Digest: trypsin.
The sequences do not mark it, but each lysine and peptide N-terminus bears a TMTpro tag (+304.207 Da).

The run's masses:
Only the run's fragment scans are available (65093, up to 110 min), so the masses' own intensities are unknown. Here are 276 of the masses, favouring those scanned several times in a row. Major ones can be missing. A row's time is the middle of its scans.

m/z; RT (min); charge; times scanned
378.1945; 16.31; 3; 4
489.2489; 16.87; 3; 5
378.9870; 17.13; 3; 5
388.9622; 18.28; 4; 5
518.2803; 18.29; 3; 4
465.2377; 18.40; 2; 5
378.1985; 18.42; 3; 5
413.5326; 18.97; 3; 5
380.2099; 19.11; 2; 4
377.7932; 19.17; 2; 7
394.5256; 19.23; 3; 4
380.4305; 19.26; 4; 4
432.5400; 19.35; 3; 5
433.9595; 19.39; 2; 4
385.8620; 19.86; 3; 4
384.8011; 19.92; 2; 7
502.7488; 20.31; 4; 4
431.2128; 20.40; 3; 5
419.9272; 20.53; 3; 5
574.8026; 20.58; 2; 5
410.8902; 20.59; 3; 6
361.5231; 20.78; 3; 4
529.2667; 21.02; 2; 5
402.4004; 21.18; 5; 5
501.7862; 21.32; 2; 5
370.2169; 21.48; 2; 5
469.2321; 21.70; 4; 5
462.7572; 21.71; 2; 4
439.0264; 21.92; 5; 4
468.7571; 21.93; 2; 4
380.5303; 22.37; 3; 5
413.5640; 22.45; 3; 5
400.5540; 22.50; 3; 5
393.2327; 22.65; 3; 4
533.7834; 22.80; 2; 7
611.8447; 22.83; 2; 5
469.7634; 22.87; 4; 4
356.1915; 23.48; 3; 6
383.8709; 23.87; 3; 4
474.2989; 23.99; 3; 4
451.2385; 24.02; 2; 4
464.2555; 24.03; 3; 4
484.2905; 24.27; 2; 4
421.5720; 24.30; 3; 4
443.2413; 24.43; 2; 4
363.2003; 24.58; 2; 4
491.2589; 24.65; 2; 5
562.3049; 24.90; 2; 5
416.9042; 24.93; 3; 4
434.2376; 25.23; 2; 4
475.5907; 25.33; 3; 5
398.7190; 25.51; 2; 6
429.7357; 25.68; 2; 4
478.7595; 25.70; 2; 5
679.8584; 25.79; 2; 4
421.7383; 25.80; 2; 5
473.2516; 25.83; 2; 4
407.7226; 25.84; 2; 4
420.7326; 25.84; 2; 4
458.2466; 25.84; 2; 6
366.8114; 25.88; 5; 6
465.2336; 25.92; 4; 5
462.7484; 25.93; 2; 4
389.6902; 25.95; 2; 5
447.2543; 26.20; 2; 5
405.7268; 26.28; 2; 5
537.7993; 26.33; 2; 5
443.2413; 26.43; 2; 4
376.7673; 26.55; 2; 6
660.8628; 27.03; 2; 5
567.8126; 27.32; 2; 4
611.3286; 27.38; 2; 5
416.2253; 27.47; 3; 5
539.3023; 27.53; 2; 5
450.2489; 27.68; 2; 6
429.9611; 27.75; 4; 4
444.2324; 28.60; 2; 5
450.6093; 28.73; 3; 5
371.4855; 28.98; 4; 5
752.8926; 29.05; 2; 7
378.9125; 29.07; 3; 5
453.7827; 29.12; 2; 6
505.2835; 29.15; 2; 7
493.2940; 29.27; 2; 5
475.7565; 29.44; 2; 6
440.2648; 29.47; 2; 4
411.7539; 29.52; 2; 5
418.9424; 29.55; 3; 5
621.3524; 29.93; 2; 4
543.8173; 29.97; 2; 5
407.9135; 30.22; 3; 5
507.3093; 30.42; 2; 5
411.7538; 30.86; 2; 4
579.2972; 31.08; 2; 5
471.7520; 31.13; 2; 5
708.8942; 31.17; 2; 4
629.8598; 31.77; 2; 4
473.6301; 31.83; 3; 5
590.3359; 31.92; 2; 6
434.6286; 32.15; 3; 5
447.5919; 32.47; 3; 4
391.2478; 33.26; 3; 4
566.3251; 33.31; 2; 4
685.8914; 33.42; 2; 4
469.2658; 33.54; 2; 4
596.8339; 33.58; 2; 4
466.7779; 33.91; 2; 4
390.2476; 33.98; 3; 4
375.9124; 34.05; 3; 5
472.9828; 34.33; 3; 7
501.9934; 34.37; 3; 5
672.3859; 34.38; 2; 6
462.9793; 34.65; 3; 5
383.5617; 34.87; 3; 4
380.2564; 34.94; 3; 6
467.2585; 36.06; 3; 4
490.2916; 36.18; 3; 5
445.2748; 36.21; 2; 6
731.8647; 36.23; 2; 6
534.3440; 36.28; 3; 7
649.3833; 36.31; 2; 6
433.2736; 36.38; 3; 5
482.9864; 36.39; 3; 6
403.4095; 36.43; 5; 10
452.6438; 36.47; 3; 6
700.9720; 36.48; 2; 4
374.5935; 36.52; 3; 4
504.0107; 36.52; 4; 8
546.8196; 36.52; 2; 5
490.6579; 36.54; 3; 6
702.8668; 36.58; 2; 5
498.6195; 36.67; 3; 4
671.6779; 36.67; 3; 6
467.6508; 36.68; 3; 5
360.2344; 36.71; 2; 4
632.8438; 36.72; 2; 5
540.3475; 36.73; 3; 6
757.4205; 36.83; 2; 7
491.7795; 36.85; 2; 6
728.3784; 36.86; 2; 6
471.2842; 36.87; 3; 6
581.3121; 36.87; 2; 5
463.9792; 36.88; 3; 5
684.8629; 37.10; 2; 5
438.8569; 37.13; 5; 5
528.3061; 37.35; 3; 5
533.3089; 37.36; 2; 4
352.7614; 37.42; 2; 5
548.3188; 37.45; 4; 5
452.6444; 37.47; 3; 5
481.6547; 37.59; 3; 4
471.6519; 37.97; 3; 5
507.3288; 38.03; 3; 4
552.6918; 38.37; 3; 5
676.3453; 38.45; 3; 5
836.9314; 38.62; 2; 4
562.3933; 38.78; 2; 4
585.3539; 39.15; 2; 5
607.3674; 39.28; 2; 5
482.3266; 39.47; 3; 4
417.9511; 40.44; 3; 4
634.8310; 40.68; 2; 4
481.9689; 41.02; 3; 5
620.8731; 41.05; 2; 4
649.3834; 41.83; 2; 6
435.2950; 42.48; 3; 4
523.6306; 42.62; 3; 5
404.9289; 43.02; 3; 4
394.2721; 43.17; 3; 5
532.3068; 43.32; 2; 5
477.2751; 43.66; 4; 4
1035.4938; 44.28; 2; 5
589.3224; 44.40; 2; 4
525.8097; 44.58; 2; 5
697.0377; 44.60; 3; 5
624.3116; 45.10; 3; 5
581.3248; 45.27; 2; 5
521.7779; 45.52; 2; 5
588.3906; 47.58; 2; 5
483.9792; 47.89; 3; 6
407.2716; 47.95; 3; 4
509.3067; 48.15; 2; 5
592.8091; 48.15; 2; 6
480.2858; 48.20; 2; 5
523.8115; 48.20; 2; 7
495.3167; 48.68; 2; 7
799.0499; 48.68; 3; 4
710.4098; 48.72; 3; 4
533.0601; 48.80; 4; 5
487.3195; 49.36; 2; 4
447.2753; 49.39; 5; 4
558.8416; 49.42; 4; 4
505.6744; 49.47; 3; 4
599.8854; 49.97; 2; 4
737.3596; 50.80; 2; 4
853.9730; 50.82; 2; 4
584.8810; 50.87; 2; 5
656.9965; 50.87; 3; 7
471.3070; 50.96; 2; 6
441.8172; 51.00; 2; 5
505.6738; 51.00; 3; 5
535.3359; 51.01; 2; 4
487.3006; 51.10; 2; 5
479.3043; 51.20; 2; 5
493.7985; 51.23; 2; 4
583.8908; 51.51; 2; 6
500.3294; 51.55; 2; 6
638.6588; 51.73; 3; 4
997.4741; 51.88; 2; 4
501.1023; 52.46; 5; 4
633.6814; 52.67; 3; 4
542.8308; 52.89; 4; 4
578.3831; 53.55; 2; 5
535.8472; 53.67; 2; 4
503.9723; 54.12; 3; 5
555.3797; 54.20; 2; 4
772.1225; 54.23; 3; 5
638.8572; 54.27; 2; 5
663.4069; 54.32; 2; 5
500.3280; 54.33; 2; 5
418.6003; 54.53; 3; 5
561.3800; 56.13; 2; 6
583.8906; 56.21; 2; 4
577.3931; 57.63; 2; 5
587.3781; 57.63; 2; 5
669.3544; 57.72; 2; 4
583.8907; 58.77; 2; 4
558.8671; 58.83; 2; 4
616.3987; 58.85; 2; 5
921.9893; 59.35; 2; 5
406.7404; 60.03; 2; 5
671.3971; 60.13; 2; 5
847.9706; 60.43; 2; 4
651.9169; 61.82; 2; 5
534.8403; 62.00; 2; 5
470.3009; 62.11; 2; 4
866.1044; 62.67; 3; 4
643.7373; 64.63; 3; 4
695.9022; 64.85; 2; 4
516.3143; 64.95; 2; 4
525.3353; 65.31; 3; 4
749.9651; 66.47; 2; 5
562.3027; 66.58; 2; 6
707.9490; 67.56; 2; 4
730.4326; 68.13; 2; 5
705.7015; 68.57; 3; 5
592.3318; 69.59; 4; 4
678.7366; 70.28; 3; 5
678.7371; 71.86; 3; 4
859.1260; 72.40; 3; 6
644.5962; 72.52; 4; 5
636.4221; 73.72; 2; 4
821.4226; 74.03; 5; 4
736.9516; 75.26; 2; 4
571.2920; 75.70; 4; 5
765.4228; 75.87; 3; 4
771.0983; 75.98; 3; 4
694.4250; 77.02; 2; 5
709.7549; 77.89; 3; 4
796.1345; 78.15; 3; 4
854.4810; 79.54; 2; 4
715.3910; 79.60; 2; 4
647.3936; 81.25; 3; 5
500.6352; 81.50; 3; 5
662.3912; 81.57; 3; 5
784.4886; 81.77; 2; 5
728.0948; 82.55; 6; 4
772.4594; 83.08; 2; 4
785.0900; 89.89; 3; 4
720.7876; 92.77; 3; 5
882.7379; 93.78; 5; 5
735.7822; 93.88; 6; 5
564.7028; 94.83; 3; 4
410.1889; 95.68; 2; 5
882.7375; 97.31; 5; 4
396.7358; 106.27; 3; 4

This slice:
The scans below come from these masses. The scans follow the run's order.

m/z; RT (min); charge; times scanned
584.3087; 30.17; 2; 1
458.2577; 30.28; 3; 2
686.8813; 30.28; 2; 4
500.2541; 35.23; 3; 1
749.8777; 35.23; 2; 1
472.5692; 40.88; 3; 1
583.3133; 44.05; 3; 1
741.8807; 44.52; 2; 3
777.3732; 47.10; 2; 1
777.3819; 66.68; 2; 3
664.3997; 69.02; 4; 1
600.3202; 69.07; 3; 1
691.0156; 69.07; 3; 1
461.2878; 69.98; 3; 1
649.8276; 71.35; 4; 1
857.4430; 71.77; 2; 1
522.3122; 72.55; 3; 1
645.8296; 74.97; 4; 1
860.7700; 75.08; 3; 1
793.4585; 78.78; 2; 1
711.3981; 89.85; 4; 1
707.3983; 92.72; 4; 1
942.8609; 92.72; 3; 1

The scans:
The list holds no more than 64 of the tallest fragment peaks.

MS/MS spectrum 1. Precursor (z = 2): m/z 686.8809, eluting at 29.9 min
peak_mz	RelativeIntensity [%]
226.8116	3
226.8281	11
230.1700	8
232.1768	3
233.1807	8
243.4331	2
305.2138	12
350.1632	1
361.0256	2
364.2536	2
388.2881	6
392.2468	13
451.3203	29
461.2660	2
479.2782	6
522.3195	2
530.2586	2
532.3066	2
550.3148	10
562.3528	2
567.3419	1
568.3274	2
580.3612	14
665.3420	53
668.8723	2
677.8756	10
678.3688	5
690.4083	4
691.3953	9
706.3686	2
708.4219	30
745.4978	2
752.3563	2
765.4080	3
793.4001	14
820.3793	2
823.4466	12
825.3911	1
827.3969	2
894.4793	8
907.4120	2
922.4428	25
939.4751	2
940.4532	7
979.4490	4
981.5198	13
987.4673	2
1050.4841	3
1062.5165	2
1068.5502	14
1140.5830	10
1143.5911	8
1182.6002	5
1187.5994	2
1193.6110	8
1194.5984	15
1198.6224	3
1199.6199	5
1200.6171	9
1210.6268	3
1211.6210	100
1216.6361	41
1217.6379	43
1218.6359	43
Candidate peptides:
1) SSADQEK (very strong, 99%)
Identified fragments:
451.3203 → y1
580.3612 → y2
708.4219 → y3
823.4466 → y4
894.4793 → y5
981.5198 → y6
392.2468 → b1
479.2782 → b2
550.3148 → b3
665.3420 → b4
793.4001 → b5
922.4428 → b6
562.3528 → y2-H2O
690.4083 → y3-H2O
691.3953 → y3-NH3
461.2660 → b2-H2O
532.3066 → b3-H2O
364.2536 → a1
522.3195 → a3
765.4080 → a5
677.8756 → prec-H2O^2
678.3688 → prec-NH3^2
305.2138 → tag ion

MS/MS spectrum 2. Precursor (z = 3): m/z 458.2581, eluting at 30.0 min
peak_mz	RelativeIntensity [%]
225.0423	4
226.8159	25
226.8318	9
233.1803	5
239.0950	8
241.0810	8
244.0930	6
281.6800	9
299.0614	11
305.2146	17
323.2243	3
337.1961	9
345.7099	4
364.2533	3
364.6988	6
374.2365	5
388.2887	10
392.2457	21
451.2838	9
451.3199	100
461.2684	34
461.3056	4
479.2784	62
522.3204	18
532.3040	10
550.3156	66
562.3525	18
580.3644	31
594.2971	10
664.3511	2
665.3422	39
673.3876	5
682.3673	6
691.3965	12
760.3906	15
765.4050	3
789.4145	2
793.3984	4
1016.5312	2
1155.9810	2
Same neutral mass as scan 1, in a different charge state and at about the same time. Shared peaks include scan 1's b1, b2, b3, b4, b5, y1 and y2.
Candidate peptides:
1) SSADQEK (very strong, 99%)
Identified fragments:
451.3199 → y1
580.3644 → y2
392.2457 → b1
479.2784 → b2
550.3156 → b3
665.3422 → b4
793.3984 → b5
562.3525 → y2-H2O
281.6800 → y2-H2O^2
691.3965 → y3-NH3
345.7099 → y3-H2O^2
461.2684 → b2-H2O
532.3040 → b3-H2O
364.2533 → a1
451.2838 → a2
522.3204 → a3
765.4050 → a5
244.0930 → internal DQ
305.2146 → tag ion

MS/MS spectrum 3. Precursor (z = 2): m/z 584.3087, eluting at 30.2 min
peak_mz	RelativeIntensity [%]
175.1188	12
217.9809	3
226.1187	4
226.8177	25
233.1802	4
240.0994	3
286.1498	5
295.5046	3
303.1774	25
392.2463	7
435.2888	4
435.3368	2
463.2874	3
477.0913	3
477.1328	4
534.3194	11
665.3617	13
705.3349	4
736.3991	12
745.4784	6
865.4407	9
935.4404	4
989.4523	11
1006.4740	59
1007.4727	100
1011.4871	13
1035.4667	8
Candidate peptides:
1) SAAMAEQR (very strong, 99%)
Identified fragments:
175.1188 → y1
303.1774 → y2
705.3349 → y6
392.2463 → b1
463.2874 → b2
534.3194 → b3
665.3617 → b4
736.3991 → b5
865.4407 → b6
286.1498 → y2-NH3
435.2888 → a2

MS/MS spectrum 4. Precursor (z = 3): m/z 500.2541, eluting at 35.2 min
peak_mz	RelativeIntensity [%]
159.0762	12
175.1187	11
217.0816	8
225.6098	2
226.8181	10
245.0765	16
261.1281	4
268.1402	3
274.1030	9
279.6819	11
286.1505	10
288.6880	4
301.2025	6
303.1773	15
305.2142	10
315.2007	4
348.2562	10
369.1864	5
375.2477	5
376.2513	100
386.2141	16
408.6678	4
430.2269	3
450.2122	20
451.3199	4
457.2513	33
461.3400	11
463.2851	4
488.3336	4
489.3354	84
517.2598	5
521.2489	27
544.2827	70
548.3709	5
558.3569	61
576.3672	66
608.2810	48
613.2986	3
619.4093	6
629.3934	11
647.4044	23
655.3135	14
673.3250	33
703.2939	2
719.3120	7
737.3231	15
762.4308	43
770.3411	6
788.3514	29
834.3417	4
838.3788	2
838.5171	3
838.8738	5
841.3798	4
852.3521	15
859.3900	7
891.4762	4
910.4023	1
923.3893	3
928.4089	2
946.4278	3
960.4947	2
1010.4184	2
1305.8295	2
Candidate peptides:
1) AISADESAM(ox)QR (very strong, 99%)
Identified fragments:
175.1187 → y1
303.1773 → y2
450.2122 → y3
225.6098 → y3^2
521.2489 → y4
261.1281 → y4^2
608.2810 → y5
737.3231 → y6
852.3521 → y7
923.3893 → y8
1010.4184 → y9
376.2513 → b1
489.3354 → b2
576.3672 → b3
647.4044 → b4
762.4308 → b5
891.4762 → b6
286.1505 → y2-NH3
386.2141 → y3-CH4SO
457.2513 → y4-CH4SO
544.2827 → y5-CH4SO
673.3250 → y6-CH4SO
719.3120 → y6-H2O
788.3514 → y7-CH4SO
834.3417 → y7-H2O
859.3900 → y8-CH4SO
946.4278 → y9-CH4SO
558.3569 → b3-H2O
629.3934 → b4-H2O
960.4947 → b7-H2O
348.2562 → a1
461.3400 → a2
548.3709 → a3
619.4093 → a4
159.0762 → internal SA
217.0816 → internal ES
245.0765 → internal DE
274.1030 → internal SAD
305.2142 → tag ion

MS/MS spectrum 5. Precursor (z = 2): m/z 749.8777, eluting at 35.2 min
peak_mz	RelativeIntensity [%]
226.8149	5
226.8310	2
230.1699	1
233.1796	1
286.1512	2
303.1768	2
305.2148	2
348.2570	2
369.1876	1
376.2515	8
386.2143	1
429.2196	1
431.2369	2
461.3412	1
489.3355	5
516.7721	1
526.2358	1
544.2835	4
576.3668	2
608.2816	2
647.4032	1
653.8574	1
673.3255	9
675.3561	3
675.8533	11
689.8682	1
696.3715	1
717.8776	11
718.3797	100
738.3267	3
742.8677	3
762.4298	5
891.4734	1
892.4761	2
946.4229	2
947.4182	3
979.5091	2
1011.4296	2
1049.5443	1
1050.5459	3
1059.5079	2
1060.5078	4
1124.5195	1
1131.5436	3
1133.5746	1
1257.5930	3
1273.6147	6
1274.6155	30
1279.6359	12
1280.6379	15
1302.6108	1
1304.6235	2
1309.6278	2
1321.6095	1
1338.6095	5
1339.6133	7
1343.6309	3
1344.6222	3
Same neutral mass as scan 4, at another charge and at about the same time. Recurring here: scan 4's b1, b2, b3, b4, b5, b6, y2 and y5.
Candidate peptides:
1) AISADESAM(ox)QR (strong, 90%)
Identified fragments:
303.1768 → y2
608.2816 → y5
376.2515 → b1
489.3355 → b2
576.3668 → b3
647.4032 → b4
762.4298 → b5
891.4734 → b6
1049.5443 → b8
286.1512 → y2-NH3
386.2143 → y3-CH4SO
544.2835 → y5-CH4SO
673.3255 → y6-CH4SO
946.4229 → y9-CH4SO
1059.5079 → y10-CH4SO
348.2570 → a1
461.3412 → a2
717.8776 → prec-CH4SO^2
305.2148 → tag ion
947.4182 → y9-CH4SO+i

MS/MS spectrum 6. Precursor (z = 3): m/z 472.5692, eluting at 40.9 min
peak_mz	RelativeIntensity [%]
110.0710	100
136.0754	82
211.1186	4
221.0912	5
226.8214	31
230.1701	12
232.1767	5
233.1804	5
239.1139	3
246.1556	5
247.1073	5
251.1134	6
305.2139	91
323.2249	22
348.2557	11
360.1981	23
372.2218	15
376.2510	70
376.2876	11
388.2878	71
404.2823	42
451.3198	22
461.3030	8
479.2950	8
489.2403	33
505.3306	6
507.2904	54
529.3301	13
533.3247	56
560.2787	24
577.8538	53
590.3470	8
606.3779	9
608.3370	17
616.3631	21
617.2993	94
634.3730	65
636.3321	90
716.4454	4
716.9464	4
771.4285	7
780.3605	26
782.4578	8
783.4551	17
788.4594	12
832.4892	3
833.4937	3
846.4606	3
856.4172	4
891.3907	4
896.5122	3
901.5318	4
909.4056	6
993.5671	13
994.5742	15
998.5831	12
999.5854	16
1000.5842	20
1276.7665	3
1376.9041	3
Candidate peptides:
1) AMEYGAENAR (very strong, 99%)
Identified fragments:
246.1556 → y2
360.1981 → y3
489.2403 → y4
560.2787 → y5
617.2993 → y6
780.3605 → y7
909.4056 → y8
376.2510 → b1
507.2904 → b2
636.3321 → b3
856.4172 → b5
891.3907 → y8-H2O
348.2557 → a1
479.2950 → a2
608.3370 → a3
136.0754 → Y immonium
305.2139 → tag ion

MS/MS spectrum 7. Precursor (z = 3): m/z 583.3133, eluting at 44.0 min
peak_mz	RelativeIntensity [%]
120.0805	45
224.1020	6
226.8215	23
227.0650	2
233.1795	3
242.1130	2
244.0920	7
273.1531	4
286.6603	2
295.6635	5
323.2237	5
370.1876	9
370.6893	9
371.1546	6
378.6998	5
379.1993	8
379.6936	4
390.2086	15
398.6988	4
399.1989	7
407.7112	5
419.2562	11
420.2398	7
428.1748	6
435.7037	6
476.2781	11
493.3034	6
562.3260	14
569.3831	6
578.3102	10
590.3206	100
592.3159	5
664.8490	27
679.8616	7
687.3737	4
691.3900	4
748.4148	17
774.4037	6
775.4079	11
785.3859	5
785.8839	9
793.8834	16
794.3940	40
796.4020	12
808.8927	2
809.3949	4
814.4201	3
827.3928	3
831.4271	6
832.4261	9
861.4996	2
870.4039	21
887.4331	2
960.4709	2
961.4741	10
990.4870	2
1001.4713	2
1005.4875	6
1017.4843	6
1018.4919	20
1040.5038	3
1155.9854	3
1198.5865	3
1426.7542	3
Candidate peptides:
1) DTGIGIPERDQSR (very strong, 99%)
Identified fragments:
390.2086 → y3
887.4331 → y7
664.8490 → y12^2
420.2398 → b1
578.3102 → b3
691.3900 → b4
748.4148 → b5
861.4996 → b6
679.8616 → b10^2
870.4039 → y7-NH3
435.7037 → y7-NH3^2
1040.5038 → y9-NH3

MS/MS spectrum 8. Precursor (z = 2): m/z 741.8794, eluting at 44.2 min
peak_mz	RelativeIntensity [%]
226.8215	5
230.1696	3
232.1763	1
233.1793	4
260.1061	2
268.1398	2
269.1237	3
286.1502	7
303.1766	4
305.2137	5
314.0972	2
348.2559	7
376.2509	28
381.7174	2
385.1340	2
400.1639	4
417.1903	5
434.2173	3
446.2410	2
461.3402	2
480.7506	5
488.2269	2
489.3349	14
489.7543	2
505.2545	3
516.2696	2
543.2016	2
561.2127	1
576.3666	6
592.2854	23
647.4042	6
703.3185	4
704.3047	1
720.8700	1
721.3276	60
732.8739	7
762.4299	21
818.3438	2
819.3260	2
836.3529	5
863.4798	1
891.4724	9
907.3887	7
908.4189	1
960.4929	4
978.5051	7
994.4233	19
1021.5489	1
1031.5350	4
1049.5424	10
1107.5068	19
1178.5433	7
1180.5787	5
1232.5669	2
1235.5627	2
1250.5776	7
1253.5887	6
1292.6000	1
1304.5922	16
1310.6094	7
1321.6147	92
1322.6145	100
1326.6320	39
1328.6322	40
Compared with scan 4, the neutral mass is about 16.00 Da lighter. Recurring here: that scan's b1, b2, b3, b4, b5, b6 and y2. Shifted by that mass: that scan's y3 to 434.2173, y4 to 505.2545, y5 to 592.2854, y6 to 721.3276, y7 to 836.3529.
Candidate peptides:
1) AISADESAMQR (very strong, 99%)
Identified fragments:
303.1766 → y2
434.2173 → y3
505.2545 → y4
592.2854 → y5
721.3276 → y6
836.3529 → y7
907.3887 → y8
994.4233 → y9
1107.5068 → y10
376.2509 → b1
489.3349 → b2
576.3666 → b3
647.4042 → b4
762.4299 → b5
891.4724 → b6
978.5051 → b7
1049.5424 → b8
1180.5787 → b9
286.1502 → y2-NH3
417.1903 → y3-NH3
488.2269 → y4-NH3
703.3185 → y6-H2O
704.3047 → y6-NH3
818.3438 → y7-H2O
819.3260 → y7-NH3
960.4929 → b7-H2O
1031.5350 → b8-H2O
348.2559 → a1
461.3402 → a2
863.4798 → a6
1021.5489 → a8
732.8739 → prec-H2O^2
260.1061 → internal MQ
305.2137 → tag ion

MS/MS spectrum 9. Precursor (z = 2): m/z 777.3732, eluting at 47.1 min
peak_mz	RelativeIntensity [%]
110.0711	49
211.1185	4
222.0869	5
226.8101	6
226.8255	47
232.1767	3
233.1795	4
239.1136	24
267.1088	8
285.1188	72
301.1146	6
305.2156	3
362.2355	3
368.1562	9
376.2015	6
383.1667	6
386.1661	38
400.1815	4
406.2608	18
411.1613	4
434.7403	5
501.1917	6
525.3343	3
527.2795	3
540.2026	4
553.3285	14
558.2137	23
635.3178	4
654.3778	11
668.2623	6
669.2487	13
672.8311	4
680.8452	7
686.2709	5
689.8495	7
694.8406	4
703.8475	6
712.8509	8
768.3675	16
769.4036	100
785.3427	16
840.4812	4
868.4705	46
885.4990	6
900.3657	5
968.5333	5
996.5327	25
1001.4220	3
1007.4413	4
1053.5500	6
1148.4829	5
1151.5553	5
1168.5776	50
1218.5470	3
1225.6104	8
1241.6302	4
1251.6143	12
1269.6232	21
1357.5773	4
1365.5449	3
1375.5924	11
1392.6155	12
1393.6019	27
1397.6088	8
Candidate peptides:
1) TFTDVQGDTHE (very strong, 99%)
Identified fragments:
285.1188 → y2
386.1661 → y3
501.1917 → y4
558.2137 → y5
686.2709 → y6
785.3427 → y7
900.3657 → y8
1001.4220 → y9
1148.4829 → y10
406.2608 → b1
553.3285 → b2
654.3778 → b3
769.4036 → b4
868.4705 → b5
996.5327 → b6
1053.5500 → b7
1168.5776 → b8
1269.6232 → b9
703.8475 → b10^2
267.1088 → y2-H2O
368.1562 → y3-H2O
540.2026 → y5-H2O
668.2623 → y6-H2O
669.2487 → y6-NH3
1151.5553 → b8-NH3
1251.6143 → b9-H2O
694.8406 → b10-H2O^2
525.3343 → a2
840.4812 → a5
968.5333 → a6
1241.6302 → a9
768.3675 → prec-H2O^2
211.1185 → internal TH-CO
239.1136 → internal TH
301.1146 → internal QGD
400.1815 → internal DVQG
411.1613 → internal GDTH
110.0711 → H immonium
305.2156 → tag ion

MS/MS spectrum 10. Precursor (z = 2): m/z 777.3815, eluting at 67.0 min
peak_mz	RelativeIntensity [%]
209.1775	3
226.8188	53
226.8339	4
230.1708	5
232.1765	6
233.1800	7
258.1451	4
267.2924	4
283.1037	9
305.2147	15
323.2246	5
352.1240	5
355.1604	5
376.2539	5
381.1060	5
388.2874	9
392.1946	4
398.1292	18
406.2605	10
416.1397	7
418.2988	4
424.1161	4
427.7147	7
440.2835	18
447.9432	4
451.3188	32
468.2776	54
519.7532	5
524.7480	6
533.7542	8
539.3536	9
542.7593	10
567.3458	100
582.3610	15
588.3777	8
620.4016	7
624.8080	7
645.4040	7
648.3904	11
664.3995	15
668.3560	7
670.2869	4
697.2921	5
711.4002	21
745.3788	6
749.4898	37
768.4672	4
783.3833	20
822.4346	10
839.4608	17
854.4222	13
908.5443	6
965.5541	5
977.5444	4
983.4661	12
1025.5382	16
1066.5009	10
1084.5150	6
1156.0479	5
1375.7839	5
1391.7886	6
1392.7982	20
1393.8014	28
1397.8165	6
Candidate peptides: no reliable match

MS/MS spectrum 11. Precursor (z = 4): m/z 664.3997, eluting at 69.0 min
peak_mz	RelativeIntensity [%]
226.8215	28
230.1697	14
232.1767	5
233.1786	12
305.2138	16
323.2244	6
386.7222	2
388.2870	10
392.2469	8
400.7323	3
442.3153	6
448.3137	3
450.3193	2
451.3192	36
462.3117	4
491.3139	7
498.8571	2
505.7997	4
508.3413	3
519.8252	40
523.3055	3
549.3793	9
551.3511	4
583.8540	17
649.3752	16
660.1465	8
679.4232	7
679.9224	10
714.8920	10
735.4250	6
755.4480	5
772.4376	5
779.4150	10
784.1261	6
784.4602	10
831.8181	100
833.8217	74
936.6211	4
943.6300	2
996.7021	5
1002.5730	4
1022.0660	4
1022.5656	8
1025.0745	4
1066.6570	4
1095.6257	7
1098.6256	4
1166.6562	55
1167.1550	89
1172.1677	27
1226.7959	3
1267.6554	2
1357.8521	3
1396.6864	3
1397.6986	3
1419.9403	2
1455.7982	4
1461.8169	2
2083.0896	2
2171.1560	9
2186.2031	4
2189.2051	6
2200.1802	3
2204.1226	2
Candidate peptides:
1) SVKDQMMETLKK (very strong, 99%)
Identified fragments:
451.3192 → y1
442.3153 → y2^2
996.7021 → y3
498.8571 → y3^2
549.3793 → y4^2
1226.7959 → y5
679.4232 → y6^2
392.2469 → b1
491.3139 → b2
462.3117 → b3^2
519.8252 → b4^2
583.8540 → b5^2
649.3752 → b6^2
714.8920 → b7^2
779.4150 → b8^2
735.4250 → b11^3
660.1465 → prec-NH3^4
305.2138 → tag ion
679.9224 → y6^2+i

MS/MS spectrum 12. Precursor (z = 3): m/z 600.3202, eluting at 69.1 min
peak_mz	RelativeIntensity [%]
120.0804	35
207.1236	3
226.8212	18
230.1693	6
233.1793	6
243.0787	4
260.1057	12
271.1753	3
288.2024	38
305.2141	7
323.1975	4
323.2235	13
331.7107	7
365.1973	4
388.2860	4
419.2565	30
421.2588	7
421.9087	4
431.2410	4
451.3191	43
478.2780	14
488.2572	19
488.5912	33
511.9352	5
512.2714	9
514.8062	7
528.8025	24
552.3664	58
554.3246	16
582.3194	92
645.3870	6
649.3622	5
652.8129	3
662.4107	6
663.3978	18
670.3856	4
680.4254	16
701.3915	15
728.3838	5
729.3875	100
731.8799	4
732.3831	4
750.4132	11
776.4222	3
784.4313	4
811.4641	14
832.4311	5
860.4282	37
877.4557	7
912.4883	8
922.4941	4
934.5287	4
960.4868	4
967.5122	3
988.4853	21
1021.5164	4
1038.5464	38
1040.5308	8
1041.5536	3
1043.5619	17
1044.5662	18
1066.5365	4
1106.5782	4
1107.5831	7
Candidate peptides:
1) NYFMQMQTK (very strong, 99%)
Identified fragments:
451.3191 → y1
552.3664 → y2
680.4254 → y3
811.4641 → y4
419.2565 → b1
582.3194 → b2
729.3875 → b3
860.4282 → b4
988.4853 → b5
662.4107 → y3-H2O
663.3978 → y3-NH3
331.7107 → y3-H2O^2
922.4941 → y5-NH3
554.3246 → a2
701.3915 → a3
832.4311 → a4
960.4868 → a5
260.1057 → internal MQ
120.0804 → F immonium
305.2141 → tag ion

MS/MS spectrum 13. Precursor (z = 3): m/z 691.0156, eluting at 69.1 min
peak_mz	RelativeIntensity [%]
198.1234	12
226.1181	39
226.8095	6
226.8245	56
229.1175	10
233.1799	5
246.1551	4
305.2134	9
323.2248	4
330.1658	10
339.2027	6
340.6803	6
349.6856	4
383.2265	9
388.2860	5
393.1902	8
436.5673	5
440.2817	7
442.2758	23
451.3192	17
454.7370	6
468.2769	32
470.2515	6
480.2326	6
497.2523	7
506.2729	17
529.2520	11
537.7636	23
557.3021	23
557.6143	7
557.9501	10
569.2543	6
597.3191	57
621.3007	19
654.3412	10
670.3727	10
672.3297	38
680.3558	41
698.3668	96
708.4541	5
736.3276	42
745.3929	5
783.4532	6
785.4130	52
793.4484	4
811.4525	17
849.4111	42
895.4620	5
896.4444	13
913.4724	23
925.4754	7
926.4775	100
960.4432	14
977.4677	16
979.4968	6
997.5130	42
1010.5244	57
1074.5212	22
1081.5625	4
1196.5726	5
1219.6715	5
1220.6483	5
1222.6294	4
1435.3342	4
Candidate peptides:
1) YETIDAPQIDDLM(ox)AR (very strong, 99%)
Identified fragments:
246.1551 → y2
393.1902 → y3
506.2729 → y4
621.3007 → y5
736.3276 → y6
849.4111 → y7
977.4677 → y8
1074.5212 → y9
537.7636 → y9^2
468.2769 → b1
597.3191 → b2
698.3668 → b3
811.4525 → b4
926.4775 → b5
997.5130 → b6
1222.6294 → b8
442.2758 → y4-CH4SO
557.3021 → y5-CH4SO
672.3297 → y6-CH4SO
785.4130 → y7-CH4SO
913.4724 → y8-CH4SO
960.4432 → y8-NH3
480.2326 → y8-H2O^2
1010.5244 → y9-CH4SO
529.2520 → y9-NH3^2
1081.5625 → y10-CH4SO
680.3558 → b3-H2O
979.4968 → b6-H2O
440.2817 → a1
670.3727 → a3
783.4532 → a4
198.1234 → internal PQ-CO
226.1181 → internal PQ
229.1175 → internal ID
330.1658 → internal TID
339.2027 → internal PQI
569.2543 → internal PQIDD
305.2134 → tag ion

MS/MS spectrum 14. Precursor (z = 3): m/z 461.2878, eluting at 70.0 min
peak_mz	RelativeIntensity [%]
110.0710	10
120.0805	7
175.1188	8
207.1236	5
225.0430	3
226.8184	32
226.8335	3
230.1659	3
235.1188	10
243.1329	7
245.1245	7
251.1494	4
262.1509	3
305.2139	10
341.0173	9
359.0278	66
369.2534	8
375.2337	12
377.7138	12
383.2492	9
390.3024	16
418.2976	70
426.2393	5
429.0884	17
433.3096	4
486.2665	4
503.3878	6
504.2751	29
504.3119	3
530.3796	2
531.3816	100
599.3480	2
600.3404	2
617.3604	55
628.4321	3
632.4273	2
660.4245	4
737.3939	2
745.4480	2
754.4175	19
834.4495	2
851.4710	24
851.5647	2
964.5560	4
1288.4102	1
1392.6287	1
Candidate peptides:
1) LLPHLEISR (strong, 90%)
2) LLPHIEISR (very weak, 5%)
Identified fragments (top candidate):
175.1188 → y1
262.1509 → y2
375.2337 → y3
504.2751 → y4
617.3604 → y5
754.4175 → y6
377.7138 → y6^2
851.4710 → y7
426.2393 → y7^2
964.5560 → y8
418.2976 → b1
531.3816 → b2
628.4321 → b3
383.2492 → b4^2
504.3119 → b6^2
245.1245 → y2-NH3
486.2665 → y4-H2O
599.3480 → y5-H2O
737.3939 → y6-NH3
834.4495 → y7-NH3
390.3024 → a1
503.3878 → a2
207.1236 → internal PH-CO
235.1188 → internal PH
243.1329 → internal LE
251.1494 → internal HL
110.0710 → H immonium
305.2139 → tag ion

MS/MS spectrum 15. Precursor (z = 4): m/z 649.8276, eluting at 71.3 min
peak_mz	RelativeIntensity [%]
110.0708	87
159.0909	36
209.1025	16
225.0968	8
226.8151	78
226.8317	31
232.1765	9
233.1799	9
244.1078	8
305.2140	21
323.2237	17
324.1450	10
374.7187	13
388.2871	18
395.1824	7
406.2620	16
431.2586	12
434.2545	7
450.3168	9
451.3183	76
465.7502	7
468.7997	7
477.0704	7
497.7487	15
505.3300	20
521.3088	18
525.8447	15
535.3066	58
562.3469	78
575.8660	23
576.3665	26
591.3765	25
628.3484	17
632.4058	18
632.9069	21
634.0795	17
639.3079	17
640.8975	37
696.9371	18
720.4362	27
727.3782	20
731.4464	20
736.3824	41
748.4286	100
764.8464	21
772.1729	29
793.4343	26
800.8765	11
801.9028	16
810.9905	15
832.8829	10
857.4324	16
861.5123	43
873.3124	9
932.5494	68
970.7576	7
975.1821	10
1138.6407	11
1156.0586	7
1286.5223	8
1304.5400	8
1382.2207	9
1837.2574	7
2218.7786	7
Candidate peptides:
1) TVGWIAHWSEMHSDGM(ox)K (very strong, 99%)
Identified fragments:
451.3183 → y1
857.4324 → y5
497.7487 → y6^2
406.2620 → b1
505.3300 → b2
562.3469 → b3
748.4286 → b4
861.5123 → b5
932.5494 → b6
535.3066 → b7^2
628.3484 → b8^2
736.3824 → b10^2
801.9028 → b11^2
591.3765 → y3-CH4SO
793.4343 → y5-CH4SO
465.7502 → y6-CH4SO^2
727.3782 → b10-H2O^2
720.4362 → a4
209.1025 → internal AH
225.0968 → internal HS
244.1078 → internal GW
324.1450 → internal HW
395.1824 → internal AHW
110.0708 → H immonium
159.0909 → W immonium
305.2140 → tag ion

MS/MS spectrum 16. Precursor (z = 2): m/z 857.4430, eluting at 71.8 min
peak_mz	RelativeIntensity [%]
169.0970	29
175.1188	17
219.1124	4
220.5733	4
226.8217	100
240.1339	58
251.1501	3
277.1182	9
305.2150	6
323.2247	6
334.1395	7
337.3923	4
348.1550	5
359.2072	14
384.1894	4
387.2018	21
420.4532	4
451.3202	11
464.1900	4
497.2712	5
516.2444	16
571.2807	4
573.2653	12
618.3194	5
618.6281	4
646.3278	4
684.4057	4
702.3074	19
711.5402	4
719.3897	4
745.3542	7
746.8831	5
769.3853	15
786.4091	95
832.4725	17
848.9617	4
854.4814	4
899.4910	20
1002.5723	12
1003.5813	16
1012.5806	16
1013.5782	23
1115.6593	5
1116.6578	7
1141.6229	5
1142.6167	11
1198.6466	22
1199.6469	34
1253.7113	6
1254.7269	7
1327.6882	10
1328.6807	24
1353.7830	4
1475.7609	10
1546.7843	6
Candidate peptides: unknown

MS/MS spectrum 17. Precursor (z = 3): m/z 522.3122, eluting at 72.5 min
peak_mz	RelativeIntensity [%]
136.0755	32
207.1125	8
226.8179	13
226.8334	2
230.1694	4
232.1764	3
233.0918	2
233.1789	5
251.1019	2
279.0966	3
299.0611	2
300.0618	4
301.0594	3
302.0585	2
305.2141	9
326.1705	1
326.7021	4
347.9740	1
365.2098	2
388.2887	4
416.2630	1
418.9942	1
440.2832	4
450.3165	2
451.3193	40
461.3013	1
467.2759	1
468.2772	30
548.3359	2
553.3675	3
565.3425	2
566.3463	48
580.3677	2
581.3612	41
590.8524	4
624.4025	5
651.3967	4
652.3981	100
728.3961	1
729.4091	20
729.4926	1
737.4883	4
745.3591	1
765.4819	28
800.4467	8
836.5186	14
Candidate peptides:
1) YIALAYDK (very strong, 99%)
Identified fragments:
451.3193 → y1
566.3463 → y2
729.4091 → y3
365.2098 → y3^2
800.4467 → y4
468.2772 → b1
581.3612 → b2
652.3981 → b3
765.4819 → b4
836.5186 → b5
548.3359 → y2-H2O
440.2832 → a1
553.3675 → a2
624.4025 → a3
737.4883 → a4
251.1019 → internal YD-CO
279.0966 → internal YD
136.0755 → Y immonium
305.2141 → tag ion

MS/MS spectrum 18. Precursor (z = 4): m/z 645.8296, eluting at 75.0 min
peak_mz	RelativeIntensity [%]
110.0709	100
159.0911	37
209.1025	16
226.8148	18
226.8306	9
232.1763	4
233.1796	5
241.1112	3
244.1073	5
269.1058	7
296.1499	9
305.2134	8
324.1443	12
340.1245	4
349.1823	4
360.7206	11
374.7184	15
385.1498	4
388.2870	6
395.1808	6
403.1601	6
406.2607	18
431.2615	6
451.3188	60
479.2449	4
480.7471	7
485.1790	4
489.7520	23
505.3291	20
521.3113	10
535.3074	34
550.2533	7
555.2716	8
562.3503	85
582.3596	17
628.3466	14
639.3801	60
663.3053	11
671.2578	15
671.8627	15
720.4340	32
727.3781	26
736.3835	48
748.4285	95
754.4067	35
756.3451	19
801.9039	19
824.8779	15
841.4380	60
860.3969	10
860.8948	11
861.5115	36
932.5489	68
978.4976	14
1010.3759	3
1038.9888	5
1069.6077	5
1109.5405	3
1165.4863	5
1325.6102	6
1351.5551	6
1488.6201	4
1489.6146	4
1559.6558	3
Against scan 15, the neutral mass is about 15.99 Da lighter. The peaks in common include scan 15's b4, b5, b6, b7^2, b8^2, b10^2, b11^2 and y1. Moved by the same mass, divided by the ion's charge: that scan's y5 to 841.4380, y6^2 to 489.7520.
Candidate peptides:
1) TVGWIAHWSEMHSDGMK (very strong, 99%)
Identified fragments:
451.3188 → y1
582.3596 → y2
639.3801 → y3
754.4067 → y4
841.4380 → y5
978.4976 → y6
489.7520 → y6^2
1109.5405 → y7
555.2716 → y7^2
1325.6102 → y9
663.3053 → y9^2
756.3451 → y10^2
824.8779 → y11^2
550.2533 → y11^3
860.3969 → y12^2
406.2607 → b1
505.3291 → b2
562.3503 → b3
748.4285 → b4
861.5115 → b5
932.5489 → b6
1069.6077 → b7
535.3074 → b7^2
628.3466 → b8^2
671.8627 → b9^2
736.3835 → b10^2
801.9039 → b11^2
480.7471 → y6-H2O^2
727.3781 → b10-H2O^2
720.4340 → a4
209.1025 → internal AH
241.1112 → internal MH-CO
244.1073 → internal GW
269.1058 → internal MH
296.1499 → internal HW-CO
324.1443 → internal HW
340.1245 → internal HSD
385.1498 → internal WSE-H2O
395.1808 → internal AHW
403.1601 → internal WSE
485.1790 → internal SEMH
110.0709 → H immonium
159.0911 → W immonium
305.2134 → tag ion
860.8948 → y12^2+i

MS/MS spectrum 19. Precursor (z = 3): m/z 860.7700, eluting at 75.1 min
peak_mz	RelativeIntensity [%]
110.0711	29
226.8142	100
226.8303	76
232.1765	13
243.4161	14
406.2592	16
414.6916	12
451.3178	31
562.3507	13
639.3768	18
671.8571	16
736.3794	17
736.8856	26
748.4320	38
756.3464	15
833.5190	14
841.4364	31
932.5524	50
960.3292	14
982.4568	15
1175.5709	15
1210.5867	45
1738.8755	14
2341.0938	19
Same neutral mass as scan 18, in a different charge state and at about the same time. The peaks in common include that scan's b4, b6, b9^2, b10^2, y1, y3, y5 and y10^2.
Candidate peptides:
1) TVGWIAHWSEMHSDGMK (very strong, 99%)
Identified fragments:
451.3178 → y1
639.3768 → y3
841.4364 → y5
756.3464 → y10^2
406.2592 → b1
562.3507 → b3
748.4320 → b4
932.5524 → b6
671.8571 → b9^2
736.3794 → b10^2
110.0711 → H immonium
736.8856 → b10^2+i

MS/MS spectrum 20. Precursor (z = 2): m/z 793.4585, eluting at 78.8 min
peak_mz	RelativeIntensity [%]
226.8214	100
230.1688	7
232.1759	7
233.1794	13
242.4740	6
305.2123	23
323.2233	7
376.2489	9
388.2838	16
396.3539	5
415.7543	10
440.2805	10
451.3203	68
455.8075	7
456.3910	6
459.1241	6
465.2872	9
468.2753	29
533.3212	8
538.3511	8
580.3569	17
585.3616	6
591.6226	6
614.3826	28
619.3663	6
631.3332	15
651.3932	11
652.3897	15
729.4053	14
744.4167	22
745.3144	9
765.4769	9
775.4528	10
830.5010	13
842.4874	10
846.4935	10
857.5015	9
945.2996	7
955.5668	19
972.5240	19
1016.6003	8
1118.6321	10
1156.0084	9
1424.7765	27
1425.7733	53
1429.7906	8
Candidate peptides:
1) YYLLDYK (very strong, 99%)
Identified fragments:
451.3203 → y1
614.3826 → y2
729.4053 → y3
842.4874 → y4
955.5668 → y5
1118.6321 → y6
468.2753 → b1
631.3332 → b2
744.4167 → b3
857.5015 → b4
972.5240 → b5
440.2805 → a1
305.2123 → tag ion

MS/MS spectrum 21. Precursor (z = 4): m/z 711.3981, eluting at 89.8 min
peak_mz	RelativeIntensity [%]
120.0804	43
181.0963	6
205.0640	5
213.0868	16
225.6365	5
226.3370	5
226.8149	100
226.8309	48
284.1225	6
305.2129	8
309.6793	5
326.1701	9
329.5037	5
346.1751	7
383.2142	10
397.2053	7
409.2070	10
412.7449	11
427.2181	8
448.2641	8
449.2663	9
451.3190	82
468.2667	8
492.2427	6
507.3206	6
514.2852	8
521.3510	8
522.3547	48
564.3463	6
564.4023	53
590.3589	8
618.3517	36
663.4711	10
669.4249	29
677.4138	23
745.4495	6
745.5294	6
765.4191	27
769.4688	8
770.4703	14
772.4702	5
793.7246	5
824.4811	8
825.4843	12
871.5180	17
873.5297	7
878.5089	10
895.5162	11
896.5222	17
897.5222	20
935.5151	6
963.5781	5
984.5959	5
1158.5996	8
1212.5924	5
Candidate peptides:
1) ANQFLGM(ox)EPLPTFIANDVIK (strong, 90%)
Identified fragments:
451.3190 → y1
564.4023 → y2
663.4711 → y3
963.5781 → y6
618.3517 → b3
765.4191 → b4
878.5089 → b5
590.3589 → a3
346.1751 → internal PTF
120.0804 → F immonium
305.2129 → tag ion
Another precursor seems to contribute: TGTLFAMEQMGVAPDLTTFAK/4 at m/z 710.13, with y2 522.3547, y3 669.4249, b4 677.4138, y4 770.4703, b5 824.4811, y5 871.5180, b6 895.5162

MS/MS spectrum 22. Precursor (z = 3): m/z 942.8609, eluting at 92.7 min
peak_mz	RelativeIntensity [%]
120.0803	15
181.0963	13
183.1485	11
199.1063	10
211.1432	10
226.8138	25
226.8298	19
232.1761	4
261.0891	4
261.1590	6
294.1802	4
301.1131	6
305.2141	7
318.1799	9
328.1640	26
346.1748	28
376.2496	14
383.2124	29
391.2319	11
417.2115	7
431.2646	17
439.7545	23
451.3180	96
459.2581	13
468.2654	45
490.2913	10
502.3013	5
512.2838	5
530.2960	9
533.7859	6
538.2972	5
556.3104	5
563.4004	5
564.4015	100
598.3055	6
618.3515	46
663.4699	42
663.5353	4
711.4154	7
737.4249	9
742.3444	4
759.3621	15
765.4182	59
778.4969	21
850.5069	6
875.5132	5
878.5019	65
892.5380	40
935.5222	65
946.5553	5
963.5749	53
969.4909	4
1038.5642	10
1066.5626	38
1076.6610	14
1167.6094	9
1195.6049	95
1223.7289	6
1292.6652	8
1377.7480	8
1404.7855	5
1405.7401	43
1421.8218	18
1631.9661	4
Against scan 21, this peptide measures about 16.00 Da lighter. Shared peaks include scan 21's b3, b4, b5, y1, y2, y3 and y6.
Candidate peptides:
1) ANQFLGMEPLPTFIANDVIK (very strong, 99%)
Identified fragments:
451.3180 → y1
564.4015 → y2
663.4699 → y3
778.4969 → y4
892.5380 → y5
963.5749 → y6
1076.6610 → y7
1223.7289 → y8
1421.8218 → y10
711.4154 → y10^2
1631.9661 → y12
376.2496 → b1
490.2913 → b2
618.3515 → b3
765.4182 → b4
878.5019 → b5
935.5222 → b6
1066.5626 → b7
1195.6049 → b8
1292.6652 → b9
1405.7401 → b10
875.5132 → y5-NH3
946.5553 → y6-NH3
737.4249 → a4
850.5069 → a5
1038.5642 → a7
1167.6094 → a8
1377.7480 → a10
181.0963 → internal PT-H2O
183.1485 → internal PL-CO
199.1063 → internal PT
211.1432 → internal PL
261.0891 → internal ME
261.1590 → internal FL
301.1131 → internal AND
318.1799 → internal FLG
328.1640 → internal PTF-H2O
346.1748 → internal PTF
459.2581 → internal LPTF
530.2960 → internal PTFIA
556.3104 → internal PLPTF
120.0803 → F immonium
305.2141 → tag ion

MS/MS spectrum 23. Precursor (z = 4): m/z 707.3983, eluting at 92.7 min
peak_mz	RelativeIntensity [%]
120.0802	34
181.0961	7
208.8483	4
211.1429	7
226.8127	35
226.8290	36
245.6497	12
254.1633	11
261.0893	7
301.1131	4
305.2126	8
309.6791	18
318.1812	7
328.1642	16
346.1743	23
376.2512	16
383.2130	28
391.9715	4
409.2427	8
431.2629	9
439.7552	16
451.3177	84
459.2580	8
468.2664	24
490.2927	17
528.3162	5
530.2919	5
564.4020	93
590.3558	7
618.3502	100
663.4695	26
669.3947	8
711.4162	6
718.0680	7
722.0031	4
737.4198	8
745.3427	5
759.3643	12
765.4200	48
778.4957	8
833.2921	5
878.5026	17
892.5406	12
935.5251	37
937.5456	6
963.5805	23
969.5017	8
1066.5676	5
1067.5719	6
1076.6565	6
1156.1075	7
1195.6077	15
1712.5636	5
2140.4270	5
Same neutral mass as scan 22, in a different charge state and at about the same time. Shared peaks include scan 22's y1, y2, y3, y4, y5, y6, y7 and y10^2.
Candidate peptides:
1) ANQFLGMEPLPTFIANDVIK (very strong, 99%)
Identified fragments:
451.3177 → y1
564.4020 → y2
663.4695 → y3
778.4957 → y4
892.5406 → y5
963.5805 → y6
1076.6565 → y7
711.4162 → y10^2
376.2512 → b1
490.2927 → b2
618.3502 → b3
765.4200 → b4
878.5026 → b5
935.5251 → b6
1066.5676 → b7
1195.6077 → b8
590.3558 → a3
737.4198 → a4
211.1429 → internal PL
261.0893 → internal ME
301.1131 → internal AND
318.1812 → internal FLG
328.1642 → internal PTF-H2O
346.1743 → internal PTF
409.2427 → internal PLPT
459.2580 → internal LPTF
530.2919 → internal PTFIA
669.3947 → internal PLPTFI
120.0802 → F immonium
305.2126 → tag ion
1067.5719 → b7+i

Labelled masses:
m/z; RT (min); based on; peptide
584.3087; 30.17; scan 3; SAAMAEQR
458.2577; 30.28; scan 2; SSADQEK
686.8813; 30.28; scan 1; SSADQEK
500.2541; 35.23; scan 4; AISADESAM(ox)QR
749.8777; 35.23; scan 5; AISADESAM(ox)QR
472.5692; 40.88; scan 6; AMEYGAENAR
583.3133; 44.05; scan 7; DTGIGIPERDQSR
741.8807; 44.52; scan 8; AISADESAMQR
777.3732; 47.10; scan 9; TFTDVQGDTHE
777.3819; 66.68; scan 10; unknown
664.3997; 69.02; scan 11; SVKDQMMETLKK
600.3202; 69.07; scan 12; NYFMQMQTK
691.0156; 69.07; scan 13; YETIDAPQIDDLM(ox)AR
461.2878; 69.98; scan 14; LLPHLEISR
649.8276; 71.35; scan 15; TVGWIAHWSEMHSDGM(ox)K
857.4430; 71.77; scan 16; unknown
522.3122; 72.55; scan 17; YIALAYDK
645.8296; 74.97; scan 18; TVGWIAHWSEMHSDGMK
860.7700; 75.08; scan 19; TVGWIAHWSEMHSDGMK
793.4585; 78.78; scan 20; YYLLDYK
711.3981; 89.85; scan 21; ANQFLGM(ox)EPLPTFIANDVIK
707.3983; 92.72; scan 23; ANQFLGMEPLPTFIANDVIK
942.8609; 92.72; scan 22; ANQFLGMEPLPTFIANDVIK